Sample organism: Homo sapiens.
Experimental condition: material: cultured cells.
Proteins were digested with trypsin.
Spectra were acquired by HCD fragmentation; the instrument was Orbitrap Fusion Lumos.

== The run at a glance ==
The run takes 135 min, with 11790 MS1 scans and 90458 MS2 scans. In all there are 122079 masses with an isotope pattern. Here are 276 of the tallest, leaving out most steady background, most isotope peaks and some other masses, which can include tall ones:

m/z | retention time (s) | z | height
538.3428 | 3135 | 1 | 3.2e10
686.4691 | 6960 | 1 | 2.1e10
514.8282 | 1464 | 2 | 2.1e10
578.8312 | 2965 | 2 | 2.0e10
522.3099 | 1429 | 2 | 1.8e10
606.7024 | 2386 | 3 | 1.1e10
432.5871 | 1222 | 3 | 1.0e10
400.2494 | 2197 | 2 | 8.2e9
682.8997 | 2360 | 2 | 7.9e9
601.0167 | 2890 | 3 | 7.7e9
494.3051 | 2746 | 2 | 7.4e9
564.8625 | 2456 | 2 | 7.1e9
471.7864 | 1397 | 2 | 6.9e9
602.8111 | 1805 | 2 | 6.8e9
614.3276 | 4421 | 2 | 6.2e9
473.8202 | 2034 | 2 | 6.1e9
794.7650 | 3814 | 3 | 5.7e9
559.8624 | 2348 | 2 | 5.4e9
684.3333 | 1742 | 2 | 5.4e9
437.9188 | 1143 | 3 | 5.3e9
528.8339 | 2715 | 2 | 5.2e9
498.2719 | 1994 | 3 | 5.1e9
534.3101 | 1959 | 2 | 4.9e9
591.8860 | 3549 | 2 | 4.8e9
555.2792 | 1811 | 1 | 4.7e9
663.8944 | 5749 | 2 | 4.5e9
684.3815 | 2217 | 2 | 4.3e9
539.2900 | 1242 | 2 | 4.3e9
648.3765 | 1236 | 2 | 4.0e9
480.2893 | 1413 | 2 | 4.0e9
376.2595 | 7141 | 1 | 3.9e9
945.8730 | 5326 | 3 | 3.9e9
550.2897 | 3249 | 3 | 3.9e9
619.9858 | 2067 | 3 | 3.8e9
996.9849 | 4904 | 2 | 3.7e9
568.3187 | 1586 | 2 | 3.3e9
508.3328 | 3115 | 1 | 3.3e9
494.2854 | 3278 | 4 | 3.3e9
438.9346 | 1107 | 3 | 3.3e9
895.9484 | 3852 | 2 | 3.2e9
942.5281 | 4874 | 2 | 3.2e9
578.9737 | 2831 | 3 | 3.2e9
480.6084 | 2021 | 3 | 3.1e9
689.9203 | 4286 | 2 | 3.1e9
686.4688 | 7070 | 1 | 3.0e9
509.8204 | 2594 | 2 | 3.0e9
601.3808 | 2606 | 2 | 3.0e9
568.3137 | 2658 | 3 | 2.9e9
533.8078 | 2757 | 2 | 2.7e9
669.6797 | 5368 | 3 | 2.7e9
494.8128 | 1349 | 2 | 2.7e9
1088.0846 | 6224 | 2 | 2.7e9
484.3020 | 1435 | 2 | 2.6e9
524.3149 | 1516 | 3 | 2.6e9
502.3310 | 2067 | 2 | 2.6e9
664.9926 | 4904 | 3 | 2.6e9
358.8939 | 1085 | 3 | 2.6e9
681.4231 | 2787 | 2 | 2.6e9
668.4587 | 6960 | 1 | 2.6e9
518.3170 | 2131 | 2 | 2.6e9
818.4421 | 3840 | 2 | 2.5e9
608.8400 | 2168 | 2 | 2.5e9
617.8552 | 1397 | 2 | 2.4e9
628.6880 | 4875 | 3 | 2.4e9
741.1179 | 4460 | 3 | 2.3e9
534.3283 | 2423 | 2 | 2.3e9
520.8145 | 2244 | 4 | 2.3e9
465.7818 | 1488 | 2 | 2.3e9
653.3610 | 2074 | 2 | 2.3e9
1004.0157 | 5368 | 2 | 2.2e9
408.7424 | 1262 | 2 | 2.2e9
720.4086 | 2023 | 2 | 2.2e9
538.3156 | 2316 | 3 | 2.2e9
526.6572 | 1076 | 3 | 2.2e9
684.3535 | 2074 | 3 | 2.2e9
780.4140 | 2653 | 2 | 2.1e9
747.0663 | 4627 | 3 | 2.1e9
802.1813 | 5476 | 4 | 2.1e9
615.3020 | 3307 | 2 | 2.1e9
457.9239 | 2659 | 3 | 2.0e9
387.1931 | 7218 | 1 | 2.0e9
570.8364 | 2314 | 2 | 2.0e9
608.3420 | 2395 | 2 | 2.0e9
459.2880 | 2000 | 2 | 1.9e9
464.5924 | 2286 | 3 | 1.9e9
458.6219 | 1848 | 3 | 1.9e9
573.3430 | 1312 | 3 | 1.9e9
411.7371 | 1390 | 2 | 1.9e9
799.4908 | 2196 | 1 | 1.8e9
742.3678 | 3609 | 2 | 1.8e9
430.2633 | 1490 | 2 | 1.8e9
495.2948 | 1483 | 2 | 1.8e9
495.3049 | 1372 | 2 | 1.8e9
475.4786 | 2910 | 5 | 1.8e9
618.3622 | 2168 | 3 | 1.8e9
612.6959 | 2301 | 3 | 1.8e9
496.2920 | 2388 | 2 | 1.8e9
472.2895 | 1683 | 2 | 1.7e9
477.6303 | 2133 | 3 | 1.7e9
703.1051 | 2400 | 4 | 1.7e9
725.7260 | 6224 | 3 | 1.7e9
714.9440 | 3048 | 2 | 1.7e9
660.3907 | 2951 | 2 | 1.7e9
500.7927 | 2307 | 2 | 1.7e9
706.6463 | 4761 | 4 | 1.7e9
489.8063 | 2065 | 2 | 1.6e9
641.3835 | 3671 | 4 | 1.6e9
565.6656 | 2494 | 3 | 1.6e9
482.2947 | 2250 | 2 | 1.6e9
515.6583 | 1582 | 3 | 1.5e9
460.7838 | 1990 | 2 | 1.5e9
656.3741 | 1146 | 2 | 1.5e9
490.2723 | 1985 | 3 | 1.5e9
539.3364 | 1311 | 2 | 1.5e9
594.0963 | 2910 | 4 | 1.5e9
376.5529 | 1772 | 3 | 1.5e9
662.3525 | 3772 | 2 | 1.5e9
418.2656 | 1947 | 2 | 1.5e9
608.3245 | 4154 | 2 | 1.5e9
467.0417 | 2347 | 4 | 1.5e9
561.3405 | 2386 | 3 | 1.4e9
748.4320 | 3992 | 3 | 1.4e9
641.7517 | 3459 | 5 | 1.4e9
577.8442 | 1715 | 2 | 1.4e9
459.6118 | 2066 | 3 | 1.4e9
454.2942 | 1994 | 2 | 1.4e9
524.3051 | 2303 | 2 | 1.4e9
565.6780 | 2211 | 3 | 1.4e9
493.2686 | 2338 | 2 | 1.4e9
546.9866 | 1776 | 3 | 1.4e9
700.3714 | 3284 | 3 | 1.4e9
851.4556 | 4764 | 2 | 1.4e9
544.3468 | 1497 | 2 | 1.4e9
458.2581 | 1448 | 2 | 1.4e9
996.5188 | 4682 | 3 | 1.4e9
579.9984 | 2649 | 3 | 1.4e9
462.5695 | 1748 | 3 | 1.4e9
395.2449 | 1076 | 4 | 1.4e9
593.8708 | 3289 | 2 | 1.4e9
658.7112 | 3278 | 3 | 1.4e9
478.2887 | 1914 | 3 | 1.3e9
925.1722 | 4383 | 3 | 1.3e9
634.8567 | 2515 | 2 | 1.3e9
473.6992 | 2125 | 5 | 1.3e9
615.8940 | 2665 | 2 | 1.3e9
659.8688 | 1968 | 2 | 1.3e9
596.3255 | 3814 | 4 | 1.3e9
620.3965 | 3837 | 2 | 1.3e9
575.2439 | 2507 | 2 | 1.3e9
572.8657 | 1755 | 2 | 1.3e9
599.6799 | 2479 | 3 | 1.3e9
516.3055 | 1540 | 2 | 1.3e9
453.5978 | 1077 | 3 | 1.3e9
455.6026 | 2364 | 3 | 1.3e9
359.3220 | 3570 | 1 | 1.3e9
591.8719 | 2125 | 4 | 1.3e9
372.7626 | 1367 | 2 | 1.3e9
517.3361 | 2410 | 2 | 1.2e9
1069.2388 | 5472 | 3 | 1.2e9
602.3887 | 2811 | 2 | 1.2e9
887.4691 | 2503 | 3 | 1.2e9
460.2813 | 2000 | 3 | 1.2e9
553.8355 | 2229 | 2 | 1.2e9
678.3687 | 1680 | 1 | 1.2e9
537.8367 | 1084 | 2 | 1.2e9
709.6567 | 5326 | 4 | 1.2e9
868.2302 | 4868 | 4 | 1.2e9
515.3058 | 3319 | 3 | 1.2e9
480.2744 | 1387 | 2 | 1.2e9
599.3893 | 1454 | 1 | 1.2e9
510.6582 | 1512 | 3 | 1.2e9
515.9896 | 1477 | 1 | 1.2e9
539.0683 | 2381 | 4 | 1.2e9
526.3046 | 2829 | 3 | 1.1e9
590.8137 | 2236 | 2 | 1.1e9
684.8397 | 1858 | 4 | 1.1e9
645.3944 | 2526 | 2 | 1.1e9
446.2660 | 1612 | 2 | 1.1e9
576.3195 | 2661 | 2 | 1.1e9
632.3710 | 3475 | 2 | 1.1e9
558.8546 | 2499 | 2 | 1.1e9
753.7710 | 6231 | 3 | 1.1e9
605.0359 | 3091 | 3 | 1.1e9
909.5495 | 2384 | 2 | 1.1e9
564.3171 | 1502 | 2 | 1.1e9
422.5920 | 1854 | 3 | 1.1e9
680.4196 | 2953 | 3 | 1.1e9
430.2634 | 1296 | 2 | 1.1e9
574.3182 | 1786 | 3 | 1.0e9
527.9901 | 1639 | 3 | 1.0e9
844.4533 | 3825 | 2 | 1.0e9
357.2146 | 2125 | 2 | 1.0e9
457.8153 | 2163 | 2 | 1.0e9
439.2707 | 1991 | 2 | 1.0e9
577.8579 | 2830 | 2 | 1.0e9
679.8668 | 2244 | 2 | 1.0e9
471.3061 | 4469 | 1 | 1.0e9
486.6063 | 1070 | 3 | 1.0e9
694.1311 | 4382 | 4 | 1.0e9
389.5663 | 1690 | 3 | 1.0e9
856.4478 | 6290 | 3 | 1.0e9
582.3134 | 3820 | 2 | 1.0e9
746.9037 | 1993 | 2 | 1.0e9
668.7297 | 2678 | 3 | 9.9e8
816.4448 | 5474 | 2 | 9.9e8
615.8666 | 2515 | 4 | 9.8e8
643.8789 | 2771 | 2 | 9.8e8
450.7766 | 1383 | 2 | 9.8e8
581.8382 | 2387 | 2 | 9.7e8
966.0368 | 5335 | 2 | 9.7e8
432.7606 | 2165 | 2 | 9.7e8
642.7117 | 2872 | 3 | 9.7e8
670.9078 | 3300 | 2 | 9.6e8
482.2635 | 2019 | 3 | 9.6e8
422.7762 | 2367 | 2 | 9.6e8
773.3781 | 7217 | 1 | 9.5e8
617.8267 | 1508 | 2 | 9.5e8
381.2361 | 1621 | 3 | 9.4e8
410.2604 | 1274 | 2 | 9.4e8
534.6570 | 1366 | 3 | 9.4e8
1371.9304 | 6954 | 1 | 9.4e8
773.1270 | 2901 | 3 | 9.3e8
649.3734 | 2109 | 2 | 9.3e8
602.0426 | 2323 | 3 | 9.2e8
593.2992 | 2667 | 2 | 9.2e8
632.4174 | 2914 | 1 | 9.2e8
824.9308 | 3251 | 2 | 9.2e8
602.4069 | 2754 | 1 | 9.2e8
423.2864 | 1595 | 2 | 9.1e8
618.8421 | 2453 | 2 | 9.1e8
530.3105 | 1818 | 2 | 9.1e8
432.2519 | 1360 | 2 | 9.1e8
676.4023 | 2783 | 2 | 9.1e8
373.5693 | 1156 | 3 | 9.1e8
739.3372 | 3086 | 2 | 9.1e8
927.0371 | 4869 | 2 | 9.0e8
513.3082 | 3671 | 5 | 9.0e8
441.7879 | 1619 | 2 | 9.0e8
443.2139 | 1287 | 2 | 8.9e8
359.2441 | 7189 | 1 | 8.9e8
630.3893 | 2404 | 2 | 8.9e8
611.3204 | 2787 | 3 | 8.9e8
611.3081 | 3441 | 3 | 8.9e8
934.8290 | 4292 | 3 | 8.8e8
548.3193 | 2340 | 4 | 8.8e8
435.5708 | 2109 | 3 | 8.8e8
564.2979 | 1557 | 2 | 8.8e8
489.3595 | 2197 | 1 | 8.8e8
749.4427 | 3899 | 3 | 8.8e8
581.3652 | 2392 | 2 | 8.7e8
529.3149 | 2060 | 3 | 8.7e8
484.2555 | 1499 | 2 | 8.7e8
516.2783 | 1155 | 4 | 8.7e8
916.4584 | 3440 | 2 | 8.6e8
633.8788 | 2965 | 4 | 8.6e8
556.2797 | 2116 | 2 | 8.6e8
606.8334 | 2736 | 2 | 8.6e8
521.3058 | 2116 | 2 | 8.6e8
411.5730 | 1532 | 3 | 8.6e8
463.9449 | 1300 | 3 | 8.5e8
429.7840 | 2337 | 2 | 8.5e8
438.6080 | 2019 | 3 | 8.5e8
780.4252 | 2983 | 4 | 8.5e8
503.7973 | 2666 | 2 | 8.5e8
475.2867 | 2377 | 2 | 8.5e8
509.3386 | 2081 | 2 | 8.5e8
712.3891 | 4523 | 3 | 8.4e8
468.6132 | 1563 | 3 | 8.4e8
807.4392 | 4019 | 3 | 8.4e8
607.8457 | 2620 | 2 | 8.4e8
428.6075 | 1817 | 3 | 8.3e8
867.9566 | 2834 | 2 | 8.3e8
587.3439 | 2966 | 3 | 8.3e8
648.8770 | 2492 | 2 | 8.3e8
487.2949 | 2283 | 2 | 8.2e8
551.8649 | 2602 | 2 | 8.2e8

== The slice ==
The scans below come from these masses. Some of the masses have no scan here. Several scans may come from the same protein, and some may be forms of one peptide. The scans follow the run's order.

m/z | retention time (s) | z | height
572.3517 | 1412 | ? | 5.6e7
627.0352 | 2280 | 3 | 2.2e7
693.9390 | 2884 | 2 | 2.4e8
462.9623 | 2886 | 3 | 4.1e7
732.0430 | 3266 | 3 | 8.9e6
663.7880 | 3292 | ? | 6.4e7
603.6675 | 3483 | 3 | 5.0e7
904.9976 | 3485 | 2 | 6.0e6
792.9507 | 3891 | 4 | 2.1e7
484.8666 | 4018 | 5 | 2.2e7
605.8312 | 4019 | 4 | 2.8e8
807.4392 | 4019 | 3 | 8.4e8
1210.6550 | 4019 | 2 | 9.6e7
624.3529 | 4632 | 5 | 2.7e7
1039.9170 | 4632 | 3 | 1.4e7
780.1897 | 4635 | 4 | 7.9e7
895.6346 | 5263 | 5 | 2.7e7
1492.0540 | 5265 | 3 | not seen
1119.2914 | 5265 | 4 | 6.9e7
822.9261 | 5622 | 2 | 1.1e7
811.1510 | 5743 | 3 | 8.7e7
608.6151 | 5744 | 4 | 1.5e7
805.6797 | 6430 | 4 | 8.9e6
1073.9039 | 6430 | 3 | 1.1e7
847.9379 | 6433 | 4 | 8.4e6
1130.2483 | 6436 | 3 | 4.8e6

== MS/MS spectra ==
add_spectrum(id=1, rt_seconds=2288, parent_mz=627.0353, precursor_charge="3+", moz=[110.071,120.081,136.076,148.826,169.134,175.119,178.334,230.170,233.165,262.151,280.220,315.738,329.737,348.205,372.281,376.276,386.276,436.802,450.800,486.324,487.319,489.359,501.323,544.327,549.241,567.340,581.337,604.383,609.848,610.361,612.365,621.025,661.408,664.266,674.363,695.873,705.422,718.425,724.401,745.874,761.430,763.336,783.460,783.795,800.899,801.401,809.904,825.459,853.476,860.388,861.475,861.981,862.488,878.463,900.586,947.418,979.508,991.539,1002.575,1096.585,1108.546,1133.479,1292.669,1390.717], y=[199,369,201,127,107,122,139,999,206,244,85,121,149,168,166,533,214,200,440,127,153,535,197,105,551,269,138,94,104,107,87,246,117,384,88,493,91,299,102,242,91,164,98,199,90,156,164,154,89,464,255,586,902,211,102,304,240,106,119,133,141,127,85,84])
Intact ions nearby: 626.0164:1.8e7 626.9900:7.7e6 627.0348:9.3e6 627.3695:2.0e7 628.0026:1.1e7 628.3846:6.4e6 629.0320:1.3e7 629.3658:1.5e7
Suggested sequence: (tmt)-K(tmt)ALETC(cam)GGDLK(tmt), 99%
From: Elongation factor Ts, mitochondrial (TSFM, P43897)
Peak identities: {"tag ion": 230.170, "y2": 489.359, "y1": 376.276, "b9++": 695.873, "b4++": 450.800, "y5": 718.425, "precursor-H2O+++": 621.025, "y7": 979.508, "b3++": 386.276, "y6": 878.463, "b5++": 501.323, "b2++": 329.737, "y8": 1108.546, "b6++": 581.337, "y4": 661.408, "b7++": 609.848, "b4": 900.586, "y3": 604.383, "y10": 1292.669}

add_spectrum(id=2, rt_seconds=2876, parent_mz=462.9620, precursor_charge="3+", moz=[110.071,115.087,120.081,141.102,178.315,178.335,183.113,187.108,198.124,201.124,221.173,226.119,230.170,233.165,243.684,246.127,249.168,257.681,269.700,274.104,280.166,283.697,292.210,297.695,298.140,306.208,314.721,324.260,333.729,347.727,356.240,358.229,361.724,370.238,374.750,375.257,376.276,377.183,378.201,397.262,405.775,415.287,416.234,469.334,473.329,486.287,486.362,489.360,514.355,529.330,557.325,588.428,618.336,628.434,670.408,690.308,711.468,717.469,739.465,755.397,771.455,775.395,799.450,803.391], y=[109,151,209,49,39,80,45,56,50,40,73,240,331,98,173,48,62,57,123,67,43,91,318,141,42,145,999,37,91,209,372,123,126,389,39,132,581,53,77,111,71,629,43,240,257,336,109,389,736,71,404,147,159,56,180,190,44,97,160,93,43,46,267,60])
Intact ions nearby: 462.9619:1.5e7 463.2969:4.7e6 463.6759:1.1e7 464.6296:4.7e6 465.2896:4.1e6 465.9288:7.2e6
Suggested sequence: (tmt)-QQALEVIK(tmt), 99%
From: Ribosome maturation protein SBDS (SBDS, Q9Y3A5)
Peak identities: {"y1": 376.276, "b3": 557.325, "y2": 489.360, "b2": 486.287, "tag ion": 230.170, "b5": 799.450, "b4": 670.408, "y3": 588.428, "b1": 358.229, "y4": 717.469, "a3": 529.330, "a5": 771.455}

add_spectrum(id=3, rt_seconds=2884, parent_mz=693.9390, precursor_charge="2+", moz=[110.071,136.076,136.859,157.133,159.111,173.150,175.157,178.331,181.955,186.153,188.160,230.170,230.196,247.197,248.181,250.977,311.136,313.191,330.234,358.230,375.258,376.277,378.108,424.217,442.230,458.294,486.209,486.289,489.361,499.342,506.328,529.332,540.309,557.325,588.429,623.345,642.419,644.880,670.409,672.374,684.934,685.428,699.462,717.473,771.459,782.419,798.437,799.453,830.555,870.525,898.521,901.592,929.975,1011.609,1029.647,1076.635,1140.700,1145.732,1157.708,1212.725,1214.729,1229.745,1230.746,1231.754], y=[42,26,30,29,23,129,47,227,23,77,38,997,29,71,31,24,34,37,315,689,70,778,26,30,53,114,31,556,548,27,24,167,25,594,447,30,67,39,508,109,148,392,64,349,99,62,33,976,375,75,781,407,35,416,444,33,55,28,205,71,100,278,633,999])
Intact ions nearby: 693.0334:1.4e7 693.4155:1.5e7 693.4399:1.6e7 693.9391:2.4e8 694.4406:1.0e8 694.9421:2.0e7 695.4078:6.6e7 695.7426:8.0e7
Same neutral mass as scan 2, in a different charge state and at about the same time. Shared peaks include scan 2's b2, b3, b4, b5, y1, y2, y3 and y4.
Suggested sequence: (tmt)-QQALEVIK(tmt), 99%
From: Ribosome maturation protein SBDS (SBDS, Q9Y3A5)
Peak identities: {"tag ion": 230.170, "b5": 799.453, "b6": 898.521, "y1": 376.277, "b1": 358.230, "b3": 557.325, "b2": 486.289, "y2": 489.361, "b4": 670.409, "y3": 588.429, "y7": 1029.647, "b7": 1011.609, "y6": 901.592, "precursor-NH3++": 685.428, "y5": 830.555, "y4": 717.473, "a1": 330.234, "a3": 529.332, "precursor-H2O++": 684.934, "a2": 458.294, "a5": 771.459, "a6": 870.525, "a4": 642.419, "y4-H2O": 699.462, "b5-NH3": 782.419, "int QALE": 442.230, "y7-H2O++": 506.328}

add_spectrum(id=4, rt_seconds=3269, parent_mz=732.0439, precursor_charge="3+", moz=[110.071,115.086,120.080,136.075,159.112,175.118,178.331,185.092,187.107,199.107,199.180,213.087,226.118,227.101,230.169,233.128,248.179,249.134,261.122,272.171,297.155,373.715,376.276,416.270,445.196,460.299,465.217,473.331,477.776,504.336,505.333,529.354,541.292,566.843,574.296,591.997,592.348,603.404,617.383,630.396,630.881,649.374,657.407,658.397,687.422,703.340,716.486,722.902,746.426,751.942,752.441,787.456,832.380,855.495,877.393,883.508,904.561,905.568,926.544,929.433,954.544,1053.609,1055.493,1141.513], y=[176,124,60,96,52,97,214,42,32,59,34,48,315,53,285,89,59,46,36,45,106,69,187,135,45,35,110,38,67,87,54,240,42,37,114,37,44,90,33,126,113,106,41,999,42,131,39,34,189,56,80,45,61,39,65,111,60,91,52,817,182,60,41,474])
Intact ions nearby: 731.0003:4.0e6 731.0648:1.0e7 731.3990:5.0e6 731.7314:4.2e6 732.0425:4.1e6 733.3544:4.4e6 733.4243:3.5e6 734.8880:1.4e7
Suggested sequence: (tmt)-SVLEPQAVPDPEEGSSAPR, 99%
From: Centrosomal AT-AC splicing factor (CENATAC, Q86UT8)
Peak identities: {"b4": 658.397, "y9": 929.433, "y11": 1141.513, "int PQ": 226.118, "tag ion": 230.169, "b3": 529.354, "b7": 954.544, "b2": 416.270, "y7": 703.340, "y6": 574.296, "b6": 883.508, "y9++": 465.217, "int PQA": 297.155, "y1": 175.118, "y8": 832.380, "b8": 1053.609, "int EP-CO": 199.107, "int EP": 227.101, "a7": 926.544, "int PD": 213.087, "y2": 272.171, "int PD-CO": 185.092}

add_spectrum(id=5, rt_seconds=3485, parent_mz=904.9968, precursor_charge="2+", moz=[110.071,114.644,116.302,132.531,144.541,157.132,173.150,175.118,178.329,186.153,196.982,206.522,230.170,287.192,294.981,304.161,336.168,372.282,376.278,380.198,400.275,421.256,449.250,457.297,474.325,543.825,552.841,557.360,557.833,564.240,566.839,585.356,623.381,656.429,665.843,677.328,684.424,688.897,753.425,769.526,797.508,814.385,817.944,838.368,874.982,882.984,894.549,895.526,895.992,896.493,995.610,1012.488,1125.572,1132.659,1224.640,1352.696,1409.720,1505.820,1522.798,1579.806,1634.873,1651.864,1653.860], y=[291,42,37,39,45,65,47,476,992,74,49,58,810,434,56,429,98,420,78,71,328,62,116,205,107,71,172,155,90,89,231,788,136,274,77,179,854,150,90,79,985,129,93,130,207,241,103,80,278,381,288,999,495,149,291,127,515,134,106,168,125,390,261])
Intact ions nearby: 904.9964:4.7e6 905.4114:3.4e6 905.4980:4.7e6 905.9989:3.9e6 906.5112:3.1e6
Suggested sequence: (tmt)-GIGQVLPTHLMEER, 99%
From: Focal adhesion kinase 1 (PTK2, Q05397)
Peak identities: {"y8": 1012.488, "b6": 797.508, "b5": 684.424, "tag ion": 230.170, "b4": 585.356, "y12": 1409.720, "y9": 1125.572, "y1": 175.118, "b1": 287.192, "y2": 304.161, "a2": 372.282, "precursor-NH3++": 896.493, "b2": 400.275, "immonium H": 110.071, "y10": 1224.640, "b8": 995.610, "precursor-H2O++": 895.992, "a5": 656.429, "b9++": 566.839, "b3": 457.297, "y5": 677.328, "a4": 557.360, "b11++": 688.897, "b9": 1132.659, "b10++": 623.381, "b12": 1505.820, "y6": 814.385, "y11": 1352.696, "b13": 1634.873, "int LPTH": 449.250, "y13": 1522.798, "b7": 894.549, "int PTH": 336.168, "b13++": 817.944, "b12++": 753.425, "b9-H2O++": 557.833, "y4": 564.240}

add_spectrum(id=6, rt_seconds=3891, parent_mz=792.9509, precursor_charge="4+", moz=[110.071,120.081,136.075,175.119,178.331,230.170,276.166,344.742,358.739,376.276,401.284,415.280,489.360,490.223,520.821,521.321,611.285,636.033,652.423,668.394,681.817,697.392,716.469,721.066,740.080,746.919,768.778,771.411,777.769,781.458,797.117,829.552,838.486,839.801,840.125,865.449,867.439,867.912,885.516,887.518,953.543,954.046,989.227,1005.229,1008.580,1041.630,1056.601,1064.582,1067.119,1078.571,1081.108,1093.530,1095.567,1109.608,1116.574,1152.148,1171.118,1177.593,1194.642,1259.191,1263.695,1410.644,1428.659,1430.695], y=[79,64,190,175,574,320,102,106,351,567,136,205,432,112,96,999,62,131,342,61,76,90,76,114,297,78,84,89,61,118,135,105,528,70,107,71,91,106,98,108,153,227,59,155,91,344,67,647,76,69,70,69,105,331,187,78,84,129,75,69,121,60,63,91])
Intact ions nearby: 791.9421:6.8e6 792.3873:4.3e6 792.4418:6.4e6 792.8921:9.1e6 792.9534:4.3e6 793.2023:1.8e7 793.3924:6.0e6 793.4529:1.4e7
Suggested sequence: (tmt)-K(tmt)ELPDPSQRPLGEPSAGLGEYLK(tmt), 99%
From: Chromobox protein homolog 8 (CBX8, Q9HC52)
Peak identities: {"b5++": 521.321, "y18++": 1064.582, "y1": 376.276, "y5": 838.486, "y2": 489.360, "b2++": 358.739, "b5": 1041.630, "y3": 652.423, "b17++": 1109.608, "tag ion": 230.170, "b17+++": 740.080, "b13++ isotope": 954.046, "b3++": 415.280, "immonium Y": 136.075, "b13++": 953.543, "b13+++": 636.033, "y4": 781.458, "b16+++": 721.066, "b3": 829.552, "y7": 1008.580, "b15+++": 697.392, "b9-NH3++": 746.919, "b2": 716.469, "b16++": 1081.108, "b20+++": 839.801, "b20++": 1259.191, "b18+++": 777.769}

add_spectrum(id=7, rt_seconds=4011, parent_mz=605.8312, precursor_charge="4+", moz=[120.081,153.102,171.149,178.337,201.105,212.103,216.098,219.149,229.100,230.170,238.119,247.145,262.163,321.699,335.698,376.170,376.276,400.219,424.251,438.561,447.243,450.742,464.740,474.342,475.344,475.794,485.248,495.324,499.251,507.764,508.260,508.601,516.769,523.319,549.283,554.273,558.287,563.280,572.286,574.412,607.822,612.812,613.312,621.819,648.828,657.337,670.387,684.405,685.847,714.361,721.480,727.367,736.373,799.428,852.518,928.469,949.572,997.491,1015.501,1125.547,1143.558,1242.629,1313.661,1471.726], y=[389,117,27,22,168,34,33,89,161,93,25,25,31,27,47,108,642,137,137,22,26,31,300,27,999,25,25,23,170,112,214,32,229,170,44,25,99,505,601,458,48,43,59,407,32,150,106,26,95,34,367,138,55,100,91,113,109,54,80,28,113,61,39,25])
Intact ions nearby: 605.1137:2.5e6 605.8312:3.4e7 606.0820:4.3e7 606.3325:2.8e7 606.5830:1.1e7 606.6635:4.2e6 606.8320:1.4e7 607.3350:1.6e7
Suggested sequence: (tmt)-GHVFEESQVAGTPMFVVK(tmt), 99%
From: Elongation factor 2 (EEF2, P13639)
Peak identities: {"y2": 475.344, "y1": 376.276, "b8++": 572.286, "b8-H2O++": 563.280, "y3": 574.412, "b9++": 621.819, "immonium F": 120.081, "y4": 721.480, "b6++": 464.740, "b7++": 508.260, "b7-H2O++": 499.251, "b3": 523.319, "int PM-CO": 201.105, "int PM": 229.100, "b10++": 657.337, "b12-H2O++": 727.367, "b5++": 400.219, "b2": 424.251, "b8": 1143.558, "b6": 928.469, "y6": 949.572, "int PMF": 376.170, "b4": 670.387, "b5": 799.428, "b11++": 685.847, "tag ion": 230.170, "y5": 852.518, "int VF-CO": 219.149, "b7": 1015.501, "b9": 1242.629, "b9-NH3++": 613.312, "b12++": 736.373, "b7-H2O": 997.491, "b4++": 335.698, "b9-H2O++": 612.812, "b10": 1313.661, "int SQ": 216.098, "b10-NH3++": 648.828, "b3++": 262.163, "b8-H2O": 1125.547, "b12": 1471.726, "int VF": 247.145, "a3": 495.324}

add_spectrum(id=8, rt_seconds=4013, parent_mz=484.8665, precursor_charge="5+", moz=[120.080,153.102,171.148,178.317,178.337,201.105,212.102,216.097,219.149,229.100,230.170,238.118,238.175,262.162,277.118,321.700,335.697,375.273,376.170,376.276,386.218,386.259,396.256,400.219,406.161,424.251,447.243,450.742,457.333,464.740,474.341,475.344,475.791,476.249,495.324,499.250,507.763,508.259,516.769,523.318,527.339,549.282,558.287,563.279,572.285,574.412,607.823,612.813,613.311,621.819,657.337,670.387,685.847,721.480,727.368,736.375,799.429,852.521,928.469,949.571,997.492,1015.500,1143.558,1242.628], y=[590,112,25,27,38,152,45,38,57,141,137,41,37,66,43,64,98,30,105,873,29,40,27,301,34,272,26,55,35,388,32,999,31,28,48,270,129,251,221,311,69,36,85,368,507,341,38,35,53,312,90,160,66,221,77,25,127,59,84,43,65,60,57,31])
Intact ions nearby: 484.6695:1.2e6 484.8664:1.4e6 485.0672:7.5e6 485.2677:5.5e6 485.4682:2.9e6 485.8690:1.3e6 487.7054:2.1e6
Same neutral mass as scan 7, at another charge and at about the same time. Recurring here: that scan's b11++, b12++, y1, y2, y3, y4, y5 and y6.
Suggested sequence: (tmt)-GHVFEESQVAGTPMFVVK(tmt), 99%
From: Elongation factor 2 (EEF2, P13639)
Peak identities: {"y2": 475.344, "y1": 376.276, "immonium F": 120.080, "b8++": 572.285, "b6++": 464.740, "b8-H2O++": 563.279, "y3": 574.412, "b9++": 621.819, "b3": 523.318, "b5++": 400.219, "b2": 424.251, "b7-H2O++": 499.250, "b7++": 508.259, "y4": 721.480, "b4": 670.387, "int PM-CO": 201.105, "int PM": 229.100, "tag ion": 230.170, "b5": 799.429, "int PMF": 376.170, "b4++": 335.697, "b10++": 657.337, "b6": 928.469, "b12-H2O++": 727.368, "b11++": 685.847, "b3++": 262.162, "b7-H2O": 997.492, "b7": 1015.500, "y5": 852.521, "b8": 1143.558, "b9-NH3++": 613.311, "a3": 495.324, "y6": 949.571, "int FE": 277.118, "int SQ": 216.097, "y2++": 238.175, "y2-H2O": 457.333, "b9-H2O++": 612.813, "int FEE": 406.161, "b9": 1242.628, "a2": 396.256, "b12++": 736.375}

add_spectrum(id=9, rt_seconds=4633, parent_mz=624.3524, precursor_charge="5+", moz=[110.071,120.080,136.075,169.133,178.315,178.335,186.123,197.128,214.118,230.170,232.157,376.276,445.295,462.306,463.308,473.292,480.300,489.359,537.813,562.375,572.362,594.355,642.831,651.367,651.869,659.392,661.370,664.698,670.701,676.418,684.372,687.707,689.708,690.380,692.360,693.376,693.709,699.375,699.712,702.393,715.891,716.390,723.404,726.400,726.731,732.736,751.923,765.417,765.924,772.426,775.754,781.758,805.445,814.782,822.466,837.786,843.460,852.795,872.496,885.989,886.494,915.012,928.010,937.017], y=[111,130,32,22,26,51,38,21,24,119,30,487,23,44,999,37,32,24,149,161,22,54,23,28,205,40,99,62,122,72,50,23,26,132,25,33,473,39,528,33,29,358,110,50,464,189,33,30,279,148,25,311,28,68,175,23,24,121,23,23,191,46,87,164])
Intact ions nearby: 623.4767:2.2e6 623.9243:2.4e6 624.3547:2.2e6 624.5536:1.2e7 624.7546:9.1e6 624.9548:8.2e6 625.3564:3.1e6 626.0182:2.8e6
Suggested sequence: (tmt)-SGVEK(tmt)DLDEVLQTHSVFVNVSK(tmt), 99%
From: Ribosome maturation protein SBDS (SBDS, Q9Y3A5)
Peak identities: {"y2": 463.308, "b15+++": 699.712, "y1": 376.276, "b9++": 716.390, "b17+++": 781.758, "b10++": 765.924, "b8++": 651.869, "b12++": 886.494, "b16+++": 732.736, "b11++": 822.466, "b13++": 937.017, "y3": 562.375, "b6++": 537.813, "immonium F": 120.080, "b14+++": 670.701, "b19+++": 852.795, "tag ion": 230.170, "immonium H": 110.071, "b13-H2O++": 928.010, "y4": 676.418, "b18+++": 814.782, "b7++": 594.355, "y4-NH3": 659.392, "int VN-CO": 186.123, "b3": 473.292, "b5++": 480.300, "y2++": 232.157, "int VN": 214.118, "a3": 445.295}

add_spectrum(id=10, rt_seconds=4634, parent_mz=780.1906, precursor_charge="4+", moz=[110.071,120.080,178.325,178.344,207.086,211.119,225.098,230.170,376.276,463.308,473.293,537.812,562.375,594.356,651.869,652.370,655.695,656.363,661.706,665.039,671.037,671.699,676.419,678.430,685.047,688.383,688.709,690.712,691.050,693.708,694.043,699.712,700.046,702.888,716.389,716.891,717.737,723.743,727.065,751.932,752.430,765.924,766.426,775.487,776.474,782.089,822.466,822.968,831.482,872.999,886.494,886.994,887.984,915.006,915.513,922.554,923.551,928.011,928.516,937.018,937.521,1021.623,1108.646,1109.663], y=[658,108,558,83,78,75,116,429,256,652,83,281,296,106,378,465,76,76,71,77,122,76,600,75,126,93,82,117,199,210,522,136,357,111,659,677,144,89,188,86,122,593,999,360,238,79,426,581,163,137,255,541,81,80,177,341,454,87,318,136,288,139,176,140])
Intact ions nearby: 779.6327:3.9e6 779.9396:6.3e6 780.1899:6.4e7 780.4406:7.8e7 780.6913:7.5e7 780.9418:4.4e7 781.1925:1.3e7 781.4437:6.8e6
The same neutral mass as scan 9, in a different charge state and at about the same time. The peaks in common include scan 9's b11++, b12++, b13++, b15+++, y1, y2, y3 and y4.
Suggested sequence: (tmt)-SGVEK(tmt)DLDEVLQTHSVFVNVSK(tmt), 99%
From: Ribosome maturation protein SBDS (SBDS, Q9Y3A5)
Peak identities: {"b10++ isotope": 766.426, "b9++ isotope": 716.891, "b9++": 716.389, "immonium H": 110.071, "y2": 463.308, "y4": 676.419, "b10++": 765.924, "b11++ isotope": 822.968, "b12++ isotope": 886.994, "b8++ isotope": 652.370, "tag ion": 230.170, "b11++": 822.466, "b8++": 651.869, "y5": 775.487, "y6": 922.554, "y3": 562.375, "b13++ isotope": 937.521, "b6++": 537.812, "y1": 376.276, "b12++": 886.494, "y20+++": 915.513, "y8": 1108.646, "y7": 1021.623, "b13++": 937.018, "b15+++": 699.712, "int HS": 225.098, "immonium F": 120.080, "b7++": 594.356, "b13-H2O++": 928.011, "b3": 473.293, "int HS-H2O": 207.086}

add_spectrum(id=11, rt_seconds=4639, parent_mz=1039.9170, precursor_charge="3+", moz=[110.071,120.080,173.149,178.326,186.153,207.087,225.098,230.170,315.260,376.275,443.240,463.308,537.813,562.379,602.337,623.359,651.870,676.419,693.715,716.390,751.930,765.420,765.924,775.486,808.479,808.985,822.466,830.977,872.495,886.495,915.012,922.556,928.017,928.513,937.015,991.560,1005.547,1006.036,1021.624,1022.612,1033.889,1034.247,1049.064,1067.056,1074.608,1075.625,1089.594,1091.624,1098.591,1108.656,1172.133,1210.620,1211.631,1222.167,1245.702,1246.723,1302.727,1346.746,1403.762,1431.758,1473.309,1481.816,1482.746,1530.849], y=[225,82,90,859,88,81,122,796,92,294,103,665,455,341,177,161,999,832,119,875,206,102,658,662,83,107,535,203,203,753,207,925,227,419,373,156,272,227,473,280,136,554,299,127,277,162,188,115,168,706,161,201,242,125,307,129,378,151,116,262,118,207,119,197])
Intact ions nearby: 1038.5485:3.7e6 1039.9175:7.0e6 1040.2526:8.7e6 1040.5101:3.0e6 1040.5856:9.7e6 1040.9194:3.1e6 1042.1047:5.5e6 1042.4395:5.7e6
Same neutral mass as scan 9, in a different charge state and at about the same time. The peaks in common include that scan's b10++, b11++, b12++, b13++, y1, y2, y3 and y4.
Suggested sequence: (tmt)-SGVEK(tmt)DLDEVLQTHSVFVNVSK(tmt), 99%
From: Ribosome maturation protein SBDS (SBDS, Q9Y3A5)
Peak identities: {"b8++": 651.870, "y6": 922.556, "b9++": 716.390, "y4": 676.419, "tag ion": 230.170, "b12++": 886.495, "y8": 1108.656, "y2": 463.308, "y5": 775.486, "b10++": 765.924, "precursor-NH3+++": 1034.247, "b11++": 822.466, "y7": 1021.624, "b6++": 537.813, "b13-NH3++": 928.513, "b8": 1302.727, "b13++": 937.015, "y3": 562.379, "b15++": 1049.064, "y1": 376.275, "b14++": 1005.547, "b13-H2O++": 928.017, "immonium H": 110.071, "b10": 1530.849, "b16-H2O++": 1089.594, "b4": 602.337, "b16++": 1098.591, "y9++": 623.359, "b17++": 1172.133, "int HS": 225.098, "y8-NH3": 1091.624, "immonium F": 120.080, "int HS-H2O": 207.087}

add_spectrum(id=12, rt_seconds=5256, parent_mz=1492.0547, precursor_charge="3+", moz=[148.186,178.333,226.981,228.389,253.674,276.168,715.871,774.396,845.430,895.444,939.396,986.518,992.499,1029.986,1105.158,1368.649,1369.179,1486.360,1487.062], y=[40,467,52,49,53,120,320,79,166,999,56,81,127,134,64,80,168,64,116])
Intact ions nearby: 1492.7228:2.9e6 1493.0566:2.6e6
Suggested sequence: (tmt)-SNTGGQAFPQC(cam)VFDHWQILPGDPFDNSSRPSQVVAETR, 60%
From: Elongation factor 2 (EEF2, P13639), if the peptide is right
Peak identities: {"y16++": 895.444, "y13++": 715.871, "b7": 845.430, "y19++": 1029.986, "b8": 992.499, "y2": 276.168, "y9": 986.518, "b6": 774.396, "precursor-NH3+++": 1486.360}

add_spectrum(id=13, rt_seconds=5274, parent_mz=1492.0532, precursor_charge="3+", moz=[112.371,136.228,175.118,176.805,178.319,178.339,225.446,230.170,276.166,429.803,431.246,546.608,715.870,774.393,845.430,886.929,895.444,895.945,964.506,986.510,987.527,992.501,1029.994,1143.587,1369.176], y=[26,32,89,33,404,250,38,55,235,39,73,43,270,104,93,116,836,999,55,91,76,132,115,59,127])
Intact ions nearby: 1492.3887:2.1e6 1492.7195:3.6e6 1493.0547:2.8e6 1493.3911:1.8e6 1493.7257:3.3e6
Suggested sequence: (tmt)-SNTGGQAFPQC(cam)VFDHWQILPGDPFDNSSRPSQVVAETR, 90%
From: Elongation factor 2 (EEF2, P13639)
Peak identities: {"y16++ isotope": 895.945, "y16++": 895.444, "y13++": 715.870, "y2": 276.166, "b8": 992.501, "y16-NH3++": 886.929, "y19++": 1029.994, "b6": 774.393, "b7": 845.430, "y1": 175.118, "b2": 431.246, "tag ion": 230.170, "a8": 964.506}

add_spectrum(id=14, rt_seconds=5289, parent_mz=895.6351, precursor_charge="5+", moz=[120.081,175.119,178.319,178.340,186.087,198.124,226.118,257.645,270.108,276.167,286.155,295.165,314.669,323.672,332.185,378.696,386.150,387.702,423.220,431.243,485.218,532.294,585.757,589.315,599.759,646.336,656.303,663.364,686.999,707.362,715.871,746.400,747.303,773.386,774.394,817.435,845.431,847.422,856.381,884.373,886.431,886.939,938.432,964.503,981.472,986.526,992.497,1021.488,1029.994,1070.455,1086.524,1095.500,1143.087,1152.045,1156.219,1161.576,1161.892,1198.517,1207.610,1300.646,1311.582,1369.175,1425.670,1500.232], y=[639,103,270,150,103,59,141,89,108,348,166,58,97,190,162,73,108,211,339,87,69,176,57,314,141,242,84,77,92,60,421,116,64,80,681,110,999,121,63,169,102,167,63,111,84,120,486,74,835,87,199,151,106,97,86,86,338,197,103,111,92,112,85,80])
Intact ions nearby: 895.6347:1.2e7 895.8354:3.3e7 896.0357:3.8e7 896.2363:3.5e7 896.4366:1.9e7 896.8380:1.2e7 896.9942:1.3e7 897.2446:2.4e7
Same neutral mass as scan 13, in a different charge state and at about the same time. Recurring here: that scan's b2, b6, b7, b8, y1, y2, y13++ and y19++.
Suggested sequence: (tmt)-SNTGGQAFPQC(cam)VFDHWQILPGDPFDNSSRPSQVVAETR, 90%
From: Elongation factor 2 (EEF2, P13639)
Peak identities: {"b7": 845.431, "y19++": 1029.994, "b6": 774.394, "immonium F": 120.081, "b8": 992.497, "y13++": 715.871, "y2": 276.167, "b4": 589.315, "b5": 646.336, "y20++": 1086.524, "b3": 532.294, "y16-NH3++": 886.939, "b17++": 1095.500, "int PQ": 226.118, "y9": 986.526, "a6": 746.400, "a8": 964.503, "a7": 817.435, "int PGD": 270.108, "int PQC(cam)": 386.150, "y21++": 1143.087, "int GQ": 186.087, "y1": 175.119, "y16-H2O++": 886.431, "b18++": 1152.045, "y19+++": 686.999, "b2": 431.243, "y18++": 981.472, "y14++": 773.386, "y19-NH3++": 1021.488, "int PQC(cam)V": 485.218, "b15++": 938.432, "y13-NH3++": 707.362, "int PQ-CO": 198.124}

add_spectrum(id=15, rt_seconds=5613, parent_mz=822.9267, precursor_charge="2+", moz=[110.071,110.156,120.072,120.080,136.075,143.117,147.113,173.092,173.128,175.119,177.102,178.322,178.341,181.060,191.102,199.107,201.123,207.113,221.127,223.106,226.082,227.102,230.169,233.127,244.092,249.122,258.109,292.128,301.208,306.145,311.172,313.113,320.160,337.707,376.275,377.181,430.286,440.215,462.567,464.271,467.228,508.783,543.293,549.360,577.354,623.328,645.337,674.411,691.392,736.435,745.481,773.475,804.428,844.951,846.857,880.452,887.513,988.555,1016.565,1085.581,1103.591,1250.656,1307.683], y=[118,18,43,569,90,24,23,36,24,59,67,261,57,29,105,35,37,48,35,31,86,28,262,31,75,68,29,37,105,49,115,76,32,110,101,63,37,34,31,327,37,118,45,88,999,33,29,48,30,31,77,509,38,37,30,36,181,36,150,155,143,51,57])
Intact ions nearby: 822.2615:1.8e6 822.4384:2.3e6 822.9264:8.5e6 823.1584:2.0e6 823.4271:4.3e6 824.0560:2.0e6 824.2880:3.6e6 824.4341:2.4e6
Suggested sequence: (tmt)-AYLPVNESFGFTA, 99%
From: Elongation factor 2 (EEF2, P13639)
Peak identities: {"b3": 577.354, "immonium F": 120.080, "b5": 773.475, "b2": 464.271, "tag ion": 230.169, "b6": 887.513, "b8-H2O": 1085.581, "b7": 1016.565, "b8": 1103.591, "int PVN": 311.172, "b1": 301.208, "y2": 191.102, "immonium Y": 136.075, "a3": 549.360, "int NE-H2O": 226.082, "a5": 745.481, "int NE": 244.092, "int FT": 249.122, "y4-H2O": 377.181, "b10": 1307.683, "b9": 1250.656, "int GFT": 306.145, "b4": 674.411, "int SFG": 292.128, "y2-H2O": 173.092, "int FT-CO": 221.127, "int PVNE": 440.215, "y3-H2O": 320.160}

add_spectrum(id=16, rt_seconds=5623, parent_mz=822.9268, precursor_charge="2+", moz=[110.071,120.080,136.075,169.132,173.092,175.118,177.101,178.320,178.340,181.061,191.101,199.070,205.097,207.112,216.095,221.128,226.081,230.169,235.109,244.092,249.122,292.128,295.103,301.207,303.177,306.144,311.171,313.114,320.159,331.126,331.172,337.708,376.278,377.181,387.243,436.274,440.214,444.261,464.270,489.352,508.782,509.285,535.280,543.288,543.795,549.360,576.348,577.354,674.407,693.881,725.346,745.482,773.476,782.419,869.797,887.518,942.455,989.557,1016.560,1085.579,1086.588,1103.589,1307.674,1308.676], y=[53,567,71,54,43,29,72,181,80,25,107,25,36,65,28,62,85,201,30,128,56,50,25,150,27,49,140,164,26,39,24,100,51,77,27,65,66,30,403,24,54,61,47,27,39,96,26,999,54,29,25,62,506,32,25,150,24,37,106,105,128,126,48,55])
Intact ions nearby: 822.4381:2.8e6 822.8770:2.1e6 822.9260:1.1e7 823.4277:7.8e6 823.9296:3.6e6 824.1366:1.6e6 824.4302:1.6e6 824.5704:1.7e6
Same precursor as scan 15 and at about the same time. Shared peaks include scan 15's b3, b4, b5, b6, b7, b8, b10 and y2.
Suggested sequence: (tmt)-AYLPVNESFGFTA, 99%
From: Elongation factor 2 (EEF2, P13639)
Peak identities: {"b3": 577.354, "immonium F": 120.080, "b5": 773.476, "b2": 464.270, "tag ion": 230.169, "int NES-H2O": 313.114, "b1": 301.207, "b6": 887.518, "int PVN": 311.171, "int NE": 244.092, "b8-H2O isotope": 1086.588, "b8": 1103.589, "y2": 191.101, "b7": 1016.560, "b8-H2O": 1085.579, "a3": 549.360, "int NE-H2O": 226.081, "y4-H2O": 377.181, "int FG-CO": 177.101, "immonium Y": 136.075, "int PVNE": 440.214, "a2": 436.274, "int SF-CO": 207.112, "int FT-CO": 221.128, "a5": 745.482, "int FT": 249.122, "b10 isotope": 1308.676, "b4": 674.407, "int SFG": 292.128, "int GFT": 306.144, "b10": 1307.674, "y2-H2O": 173.092, "int NES": 331.126, "int FG": 205.097, "int SF": 235.109, "y3-H2O": 320.159}

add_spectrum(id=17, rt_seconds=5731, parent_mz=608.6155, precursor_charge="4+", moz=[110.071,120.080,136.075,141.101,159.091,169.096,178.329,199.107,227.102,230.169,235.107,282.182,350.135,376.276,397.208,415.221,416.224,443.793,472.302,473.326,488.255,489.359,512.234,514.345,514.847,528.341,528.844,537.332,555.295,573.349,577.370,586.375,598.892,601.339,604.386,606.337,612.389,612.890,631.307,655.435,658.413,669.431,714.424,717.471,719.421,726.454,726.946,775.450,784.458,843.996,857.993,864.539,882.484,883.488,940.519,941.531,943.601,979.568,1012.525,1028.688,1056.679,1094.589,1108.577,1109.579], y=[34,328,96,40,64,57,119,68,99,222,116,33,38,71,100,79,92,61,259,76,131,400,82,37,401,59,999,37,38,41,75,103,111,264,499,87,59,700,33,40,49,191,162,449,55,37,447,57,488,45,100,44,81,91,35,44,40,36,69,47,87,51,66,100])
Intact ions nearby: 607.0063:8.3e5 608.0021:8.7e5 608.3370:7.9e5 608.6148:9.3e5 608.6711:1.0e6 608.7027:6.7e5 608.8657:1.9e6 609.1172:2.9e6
Suggested sequence: (tmt)-GLK(tmt)EGIPALDN(deam)FLDK(tmt)L, 99%
From: Elongation factor 2 (EEF2, P13639)
Peak identities: {"b6++": 528.844, "b8++": 612.890, "y3": 604.386, "b11++": 784.458, "y4": 717.471, "b10++": 726.946, "y2": 489.359, "immonium F": 120.080, "b5++": 472.302, "tag ion": 230.169, "b9++": 669.431, "y3-H2O": 586.375, "b12++": 857.993, "int EGIP": 397.208, "b6": 1056.679, "int PALDN(deam)": 512.234, "b7++": 577.370, "b4++": 443.793, "int PA": 169.096, "b11-H2O++": 775.450, "y7": 1094.589, "a6": 1028.688, "y5": 864.539, "int PA-CO": 141.101, "b5": 943.601, "y6": 979.568, "int IPA": 282.182}

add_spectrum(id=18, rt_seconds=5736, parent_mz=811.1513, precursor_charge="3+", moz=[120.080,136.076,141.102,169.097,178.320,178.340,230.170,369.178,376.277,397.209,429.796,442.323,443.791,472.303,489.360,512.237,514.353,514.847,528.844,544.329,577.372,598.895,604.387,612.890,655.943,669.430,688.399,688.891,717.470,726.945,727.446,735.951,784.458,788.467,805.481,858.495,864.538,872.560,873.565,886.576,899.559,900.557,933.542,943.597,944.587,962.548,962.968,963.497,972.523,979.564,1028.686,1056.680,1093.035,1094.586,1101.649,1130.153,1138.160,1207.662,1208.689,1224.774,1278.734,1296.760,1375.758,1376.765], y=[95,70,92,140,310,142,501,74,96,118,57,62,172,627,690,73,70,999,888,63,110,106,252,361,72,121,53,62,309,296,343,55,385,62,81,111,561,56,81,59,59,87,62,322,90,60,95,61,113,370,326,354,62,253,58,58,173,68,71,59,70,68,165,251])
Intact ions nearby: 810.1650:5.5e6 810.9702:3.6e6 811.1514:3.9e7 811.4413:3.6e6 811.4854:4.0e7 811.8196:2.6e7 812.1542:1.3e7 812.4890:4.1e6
Same neutral mass as scan 17, at another charge and at about the same time. The peaks in common include scan 17's b10++, b11++, y2, y3, y4, y5, y6 and y7.
Suggested sequence: (tmt)-GLK(tmt)EGIPALDN(deam)FLDK(tmt)L, 99%
From: Elongation factor 2 (EEF2, P13639)
Peak identities: {"b6++": 528.844, "y2": 489.360, "b5++": 472.303, "y5": 864.538, "tag ion": 230.170, "b11++": 784.458, "y6": 979.564, "b8++": 612.890, "b6": 1056.680, "b10++ isotope": 727.446, "a6": 1028.686, "b5": 943.597, "y4": 717.470, "b10++": 726.945, "y7": 1094.586, "y3": 604.387, "y10 isotope": 1376.765, "b4++": 443.791, "y10": 1375.758, "int PA": 169.097, "b9++": 669.430, "int EGIP": 397.209, "b7++": 577.372, "immonium F": 120.080, "int PA-CO": 141.102, "precursor-NH3+++": 805.481, "int PALDN(deam)": 512.237, "int K(tmt)EG": 544.329, "y6-NH3": 962.548, "b8": 1224.774, "b4": 886.576}

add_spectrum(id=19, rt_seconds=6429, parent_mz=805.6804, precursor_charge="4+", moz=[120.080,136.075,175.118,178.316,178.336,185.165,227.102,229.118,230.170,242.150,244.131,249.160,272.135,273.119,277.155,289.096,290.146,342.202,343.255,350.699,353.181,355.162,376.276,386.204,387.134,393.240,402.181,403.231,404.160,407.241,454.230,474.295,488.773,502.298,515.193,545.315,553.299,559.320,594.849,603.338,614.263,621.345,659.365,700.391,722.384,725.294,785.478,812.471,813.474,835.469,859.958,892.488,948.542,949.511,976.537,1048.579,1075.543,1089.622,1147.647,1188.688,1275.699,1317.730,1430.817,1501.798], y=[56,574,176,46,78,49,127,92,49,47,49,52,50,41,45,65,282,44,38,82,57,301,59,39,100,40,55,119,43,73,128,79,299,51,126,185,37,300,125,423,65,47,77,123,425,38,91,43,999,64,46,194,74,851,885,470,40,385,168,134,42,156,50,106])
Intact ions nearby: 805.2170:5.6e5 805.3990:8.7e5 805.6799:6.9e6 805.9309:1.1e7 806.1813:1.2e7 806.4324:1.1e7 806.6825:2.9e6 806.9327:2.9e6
Suggested sequence: (tmt)-LMEPIYLVEIQC(cam)PEQVVGGIYGVLN(deam)R, 99%
From: Elongation factor 2 (EEF2, P13639)
Peak identities: {"b5": 813.474, "b6": 976.537, "y9": 949.511, "immonium Y": 136.075, "y10": 1048.579, "y6": 722.384, "b3": 603.338, "b7": 1089.622, "int PEQ": 355.162, "y5": 559.320, "y2": 290.146, "y8": 892.488, "y1": 175.118, "y11": 1147.647, "b9": 1317.730, "b8": 1188.688, "int PEQV": 454.230, "int EP": 227.102, "int QC(cam)PE": 515.193, "b4": 700.391, "y3": 403.231, "y14": 1501.798, "int C(cam)PE": 387.134, "int VE": 229.118, "a5": 785.478, "b2": 474.295, "a6": 948.542, "int QC(cam)": 289.096, "y7": 835.469, "y6-NH3++": 353.181, "int IQC(cam)": 402.181, "int IY-CO": 249.160, "y4": 502.298, "b10": 1430.817, "y2-H2O": 272.135, "tag ion": 230.170, "int IQ": 242.150, "int IY": 277.155, "int LVE": 342.202, "y12": 1275.699, "y2-NH3": 273.119, "y3-NH3": 386.204, "b1": 343.255, "int PEQVV": 553.299}

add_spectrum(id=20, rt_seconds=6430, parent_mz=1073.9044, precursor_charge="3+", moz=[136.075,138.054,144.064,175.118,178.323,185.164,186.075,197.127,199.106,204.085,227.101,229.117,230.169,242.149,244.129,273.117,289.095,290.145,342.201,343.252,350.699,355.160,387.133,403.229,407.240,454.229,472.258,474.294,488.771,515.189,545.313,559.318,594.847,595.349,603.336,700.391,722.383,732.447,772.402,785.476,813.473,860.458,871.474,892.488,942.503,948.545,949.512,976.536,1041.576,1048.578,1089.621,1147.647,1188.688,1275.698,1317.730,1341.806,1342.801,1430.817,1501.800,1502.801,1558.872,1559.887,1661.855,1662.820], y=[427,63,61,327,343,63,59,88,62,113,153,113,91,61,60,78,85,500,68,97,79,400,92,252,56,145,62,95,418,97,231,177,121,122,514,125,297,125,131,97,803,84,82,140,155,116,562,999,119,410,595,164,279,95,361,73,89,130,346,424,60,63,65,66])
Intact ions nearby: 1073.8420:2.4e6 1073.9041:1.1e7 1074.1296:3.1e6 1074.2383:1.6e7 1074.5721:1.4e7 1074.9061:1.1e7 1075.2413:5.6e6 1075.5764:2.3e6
Same neutral mass as scan 19, in a different charge state and at about the same time. Shared peaks include that scan's y5, y6, y8, y9, y10, y11, y12 and y14.
Suggested sequence: (tmt)-LMEPIYLVEIQC(cam)PEQVVGGIYGVLN(deam)R, 99%
From: Elongation factor 2 (EEF2, P13639)
Peak identities: {"b6": 976.536, "b5": 813.473, "b7": 1089.621, "y9": 949.512, "b3": 603.336, "y2": 290.145, "immonium Y": 136.075, "y14 isotope": 1502.801, "y10": 1048.578, "int PEQ": 355.160, "b9": 1317.730, "y14": 1501.800, "y1": 175.118, "y6": 722.383, "b8": 1188.688, "y3": 403.229, "y5": 559.318, "y11": 1147.647, "int EP": 227.101, "int PEQV": 454.229, "y8": 892.488, "b10": 1430.817, "b4": 700.391, "a6": 948.545, "int VE": 229.117, "b1": 343.252, "int QC(cam)PE": 515.189, "a5": 785.476, "y12": 1275.698, "b2": 474.294, "int C(cam)PE": 387.133, "tag ion": 230.169, "int QC(cam)": 289.095, "y2-NH3": 273.117, "int LVE": 342.201, "b11 isotope": 1559.887, "int EP-CO": 199.106, "int IQ": 242.149, "b11": 1558.872}

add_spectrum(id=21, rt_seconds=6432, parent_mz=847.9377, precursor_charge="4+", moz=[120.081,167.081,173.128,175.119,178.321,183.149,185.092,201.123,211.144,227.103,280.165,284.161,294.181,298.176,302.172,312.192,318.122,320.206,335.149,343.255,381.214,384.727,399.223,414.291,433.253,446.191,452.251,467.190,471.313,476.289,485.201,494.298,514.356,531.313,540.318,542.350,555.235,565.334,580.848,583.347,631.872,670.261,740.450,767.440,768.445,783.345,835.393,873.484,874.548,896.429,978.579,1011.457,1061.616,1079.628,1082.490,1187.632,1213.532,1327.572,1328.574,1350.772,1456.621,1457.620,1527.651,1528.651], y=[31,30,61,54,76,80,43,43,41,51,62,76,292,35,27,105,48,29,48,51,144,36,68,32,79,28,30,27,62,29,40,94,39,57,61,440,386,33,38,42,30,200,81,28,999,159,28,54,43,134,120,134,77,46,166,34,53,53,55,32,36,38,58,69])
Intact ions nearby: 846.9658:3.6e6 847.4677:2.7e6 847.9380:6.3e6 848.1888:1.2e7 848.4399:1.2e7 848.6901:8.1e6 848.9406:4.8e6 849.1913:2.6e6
Suggested sequence: (tmt)-IAGAPEPLTVTAPSLTIAENMADLIDGYC(cam)R, 99%
From: Focal adhesion kinase 1 (PTK2, Q05397)
Peak identities: {"b6": 768.445, "b4": 542.350, "y4": 555.235, "int PLT-H2O": 294.181, "y5": 670.261, "y9": 1082.490, "y6": 783.345, "y7": 896.429, "y8": 1011.457, "b8": 978.579, "int PLT": 312.192, "a6": 740.450, "int PL-CO": 183.149, "b9-H2O": 1061.616, "int TVT-H2O": 284.161, "y13 isotope": 1528.651, "int PSLT": 399.223, "int PSL-H2O": 280.165, "b3": 471.313, "int TV-CO": 173.128, "y13": 1527.651, "y11 isotope": 1328.574, "y1": 175.119, "y11": 1327.572, "y10": 1213.532, "b1": 343.255, "int PE": 227.103, "y2-NH3": 318.122, "y2": 335.149, "b9": 1079.628, "int PS": 185.092, "int TV": 201.123, "int PLTVTA": 583.347, "int PL": 211.144, "a4": 514.356, "y12 isotope": 1457.620, "y12": 1456.621, "int PSL": 298.176, "b12": 1350.772, "b2": 414.291, "int PS-H2O": 167.081, "int TVT": 302.172}

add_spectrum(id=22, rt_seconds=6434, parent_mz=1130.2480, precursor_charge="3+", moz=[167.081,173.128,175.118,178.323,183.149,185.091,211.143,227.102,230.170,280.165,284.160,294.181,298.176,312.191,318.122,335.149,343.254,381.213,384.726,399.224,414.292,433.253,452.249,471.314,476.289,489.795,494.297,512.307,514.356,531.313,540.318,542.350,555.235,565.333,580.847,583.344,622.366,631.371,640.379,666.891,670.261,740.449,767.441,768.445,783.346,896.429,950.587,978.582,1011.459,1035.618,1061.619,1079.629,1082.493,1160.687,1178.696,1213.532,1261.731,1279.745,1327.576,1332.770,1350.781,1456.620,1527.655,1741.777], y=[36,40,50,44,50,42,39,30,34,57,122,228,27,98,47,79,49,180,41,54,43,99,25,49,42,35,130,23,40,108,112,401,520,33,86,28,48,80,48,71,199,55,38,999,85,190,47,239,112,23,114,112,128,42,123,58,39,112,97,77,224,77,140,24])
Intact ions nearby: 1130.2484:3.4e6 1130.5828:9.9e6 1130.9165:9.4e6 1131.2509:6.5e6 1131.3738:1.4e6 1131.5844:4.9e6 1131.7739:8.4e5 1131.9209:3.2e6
Same neutral mass as scan 21, at another charge and at about the same time. The peaks in common include scan 21's y6, y7, y8, y9, y10, y11, y12 and y13.
Suggested sequence: (tmt)-IAGAPEPLTVTAPSLTIAENMADLIDGYC(cam)R, 99%
From: Focal adhesion kinase 1 (PTK2, Q05397)
Peak identities: {"b6": 768.445, "y4": 555.235, "b4": 542.350, "b8": 978.582, "int PLT-H2O": 294.181, "b12": 1350.781, "y5": 670.261, "y7": 896.429, "y13": 1527.655, "y9": 1082.493, "b10": 1178.696, "b9-H2O": 1061.619, "b9": 1079.629, "y8": 1011.459, "b11": 1279.745, "int PLT": 312.191, "y11": 1327.576, "y6": 783.346, "y2": 335.149, "b12-H2O": 1332.770, "y12": 1456.620, "y10": 1213.532, "int PSL-H2O": 280.165, "a6": 740.449, "int PSLT": 399.224, "int PL-CO": 183.149, "y1": 175.118, "b3": 471.314, "b1": 343.254, "y2-NH3": 318.122, "a8": 950.587, "b2": 414.292, "int PS": 185.091, "b10-H2O": 1160.687, "a4": 514.356, "b11-H2O": 1261.731, "int PL": 211.143, "int PS-H2O": 167.081, "tag ion": 230.170, "int PE": 227.102, "int PLTVTA": 583.344, "int PSL": 298.176, "y15": 1741.777, "int PLTVT": 512.307}

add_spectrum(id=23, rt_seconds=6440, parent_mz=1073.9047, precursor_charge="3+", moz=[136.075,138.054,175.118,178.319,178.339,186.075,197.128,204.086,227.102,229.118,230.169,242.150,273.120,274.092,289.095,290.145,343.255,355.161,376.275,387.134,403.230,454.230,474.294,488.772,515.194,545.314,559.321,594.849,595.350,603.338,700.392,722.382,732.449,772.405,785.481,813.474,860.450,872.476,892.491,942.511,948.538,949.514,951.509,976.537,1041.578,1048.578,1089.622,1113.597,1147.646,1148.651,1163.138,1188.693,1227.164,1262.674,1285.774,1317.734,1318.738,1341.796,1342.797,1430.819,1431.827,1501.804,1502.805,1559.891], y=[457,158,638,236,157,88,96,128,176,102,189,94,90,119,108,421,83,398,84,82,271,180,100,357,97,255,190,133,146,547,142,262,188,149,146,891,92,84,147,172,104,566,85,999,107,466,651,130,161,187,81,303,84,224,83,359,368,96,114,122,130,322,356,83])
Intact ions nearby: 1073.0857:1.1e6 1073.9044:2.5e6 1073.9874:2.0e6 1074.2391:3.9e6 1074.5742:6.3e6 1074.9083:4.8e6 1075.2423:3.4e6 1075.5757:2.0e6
Same neutral mass as scan 19, in a different charge state and at about the same time. Recurring here: that scan's y3, y5, y6, y8, y9, y10, y11 and y14.
Suggested sequence: (tmt)-LMEPIYLVEIQC(cam)PEQVVGGIYGVLN(deam)R, 99%
From: Elongation factor 2 (EEF2, P13639)
Peak identities: {"b6": 976.537, "b5": 813.474, "b7": 1089.622, "y1": 175.118, "y9": 949.514, "b3": 603.338, "y10": 1048.578, "immonium Y": 136.075, "y2": 290.145, "int PEQ": 355.161, "b9 isotope": 1318.738, "b9": 1317.734, "y14 isotope": 1502.805, "y14": 1501.804, "b8": 1188.693, "y3": 403.230, "y6": 722.382, "y5": 559.321, "tag ion": 230.169, "y11 isotope": 1148.651, "int PEQV": 454.230, "int EP": 227.102, "y11": 1147.646, "y8": 892.491, "a5": 785.481, "b4": 700.392, "b10 isotope": 1431.827, "b10": 1430.819, "int QC(cam)": 289.095, "a6": 948.538, "int VE": 229.118, "b2": 474.294, "int QC(cam)PE": 515.194, "int IQ": 242.150, "y2-NH3": 273.120, "b1": 343.255, "int C(cam)PE": 387.134}

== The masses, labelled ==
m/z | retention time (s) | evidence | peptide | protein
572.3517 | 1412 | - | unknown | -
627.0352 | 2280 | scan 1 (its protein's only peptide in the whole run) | (tmt)-K(tmt)ALETC(cam)GGDLK(tmt) | TSFM (rests on one peptide)
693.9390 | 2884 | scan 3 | (tmt)-QQALEVIK(tmt) | SBDS
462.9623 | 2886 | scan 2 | (tmt)-QQALEVIK(tmt) | SBDS
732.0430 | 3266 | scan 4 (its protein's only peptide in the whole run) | (tmt)-SVLEPQAVPDPEEGSSAPR | CENATAC (rests on one peptide)
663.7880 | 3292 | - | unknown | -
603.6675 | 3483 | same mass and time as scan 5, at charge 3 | (tmt)-GIGQVLPTHLMEER | PTK2
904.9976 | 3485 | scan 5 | (tmt)-GIGQVLPTHLMEER | PTK2
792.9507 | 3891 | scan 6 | (tmt)-K(tmt)ELPDPSQRPLGEPSAGLGEYLK(tmt) | CBX8
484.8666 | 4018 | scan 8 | (tmt)-GHVFEESQVAGTPMFVVK(tmt) | EEF2
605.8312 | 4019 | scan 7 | (tmt)-GHVFEESQVAGTPMFVVK(tmt) | EEF2
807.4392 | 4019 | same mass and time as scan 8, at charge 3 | (tmt)-GHVFEESQVAGTPMFVVK(tmt) | EEF2
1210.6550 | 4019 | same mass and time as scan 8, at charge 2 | (tmt)-GHVFEESQVAGTPMFVVK(tmt) | EEF2
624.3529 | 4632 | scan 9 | (tmt)-SGVEK(tmt)DLDEVLQTHSVFVNVSK(tmt) | SBDS
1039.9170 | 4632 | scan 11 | (tmt)-SGVEK(tmt)DLDEVLQTHSVFVNVSK(tmt) | SBDS
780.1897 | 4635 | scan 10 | (tmt)-SGVEK(tmt)DLDEVLQTHSVFVNVSK(tmt) | SBDS
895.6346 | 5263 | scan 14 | (tmt)-SNTGGQAFPQC(cam)VFDHWQILPGDPFDNSSRPSQVVAETR | EEF2
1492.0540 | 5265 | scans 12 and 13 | (tmt)-SNTGGQAFPQC(cam)VFDHWQILPGDPFDNSSRPSQVVAETR | EEF2
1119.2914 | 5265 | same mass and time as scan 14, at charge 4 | (tmt)-SNTGGQAFPQC(cam)VFDHWQILPGDPFDNSSRPSQVVAETR | EEF2
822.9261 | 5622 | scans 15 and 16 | (tmt)-AYLPVNESFGFTA | EEF2
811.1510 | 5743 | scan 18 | (tmt)-GLK(tmt)EGIPALDN(deam)FLDK(tmt)L | EEF2
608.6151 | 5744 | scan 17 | (tmt)-GLK(tmt)EGIPALDN(deam)FLDK(tmt)L | EEF2
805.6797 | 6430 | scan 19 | (tmt)-LMEPIYLVEIQC(cam)PEQVVGGIYGVLN(deam)R | EEF2
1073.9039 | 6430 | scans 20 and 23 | (tmt)-LMEPIYLVEIQC(cam)PEQVVGGIYGVLN(deam)R | EEF2
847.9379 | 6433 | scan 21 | (tmt)-IAGAPEPLTVTAPSLTIAENMADLIDGYC(cam)R | PTK2
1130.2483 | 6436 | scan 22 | (tmt)-IAGAPEPLTVTAPSLTIAENMADLIDGYC(cam)R | PTK2

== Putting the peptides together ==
- Scans 2, 3, 9, 10 and 11: 2 peptides of Ribosome maturation protein SBDS (SBDS, Q9Y3A5). These scans cover residues 41-62 and 152-159 of its 250 residues.
- Scans 5, 21 and 22: 2 peptides of Focal adhesion kinase 1 (PTK2, Q05397). These scans cover residues 320-349 and 798-811 of its 1052 residues.
- Scans 7, 8, 13, 14, 15, 16, 17, 18, 19, 20 and 23: 5 peptides of Elongation factor 2 (EEF2, P13639). These scans cover residues 740-765, 768-798, 802-839 and 843-858 of its 858 residues. Scan 12 may belong here too.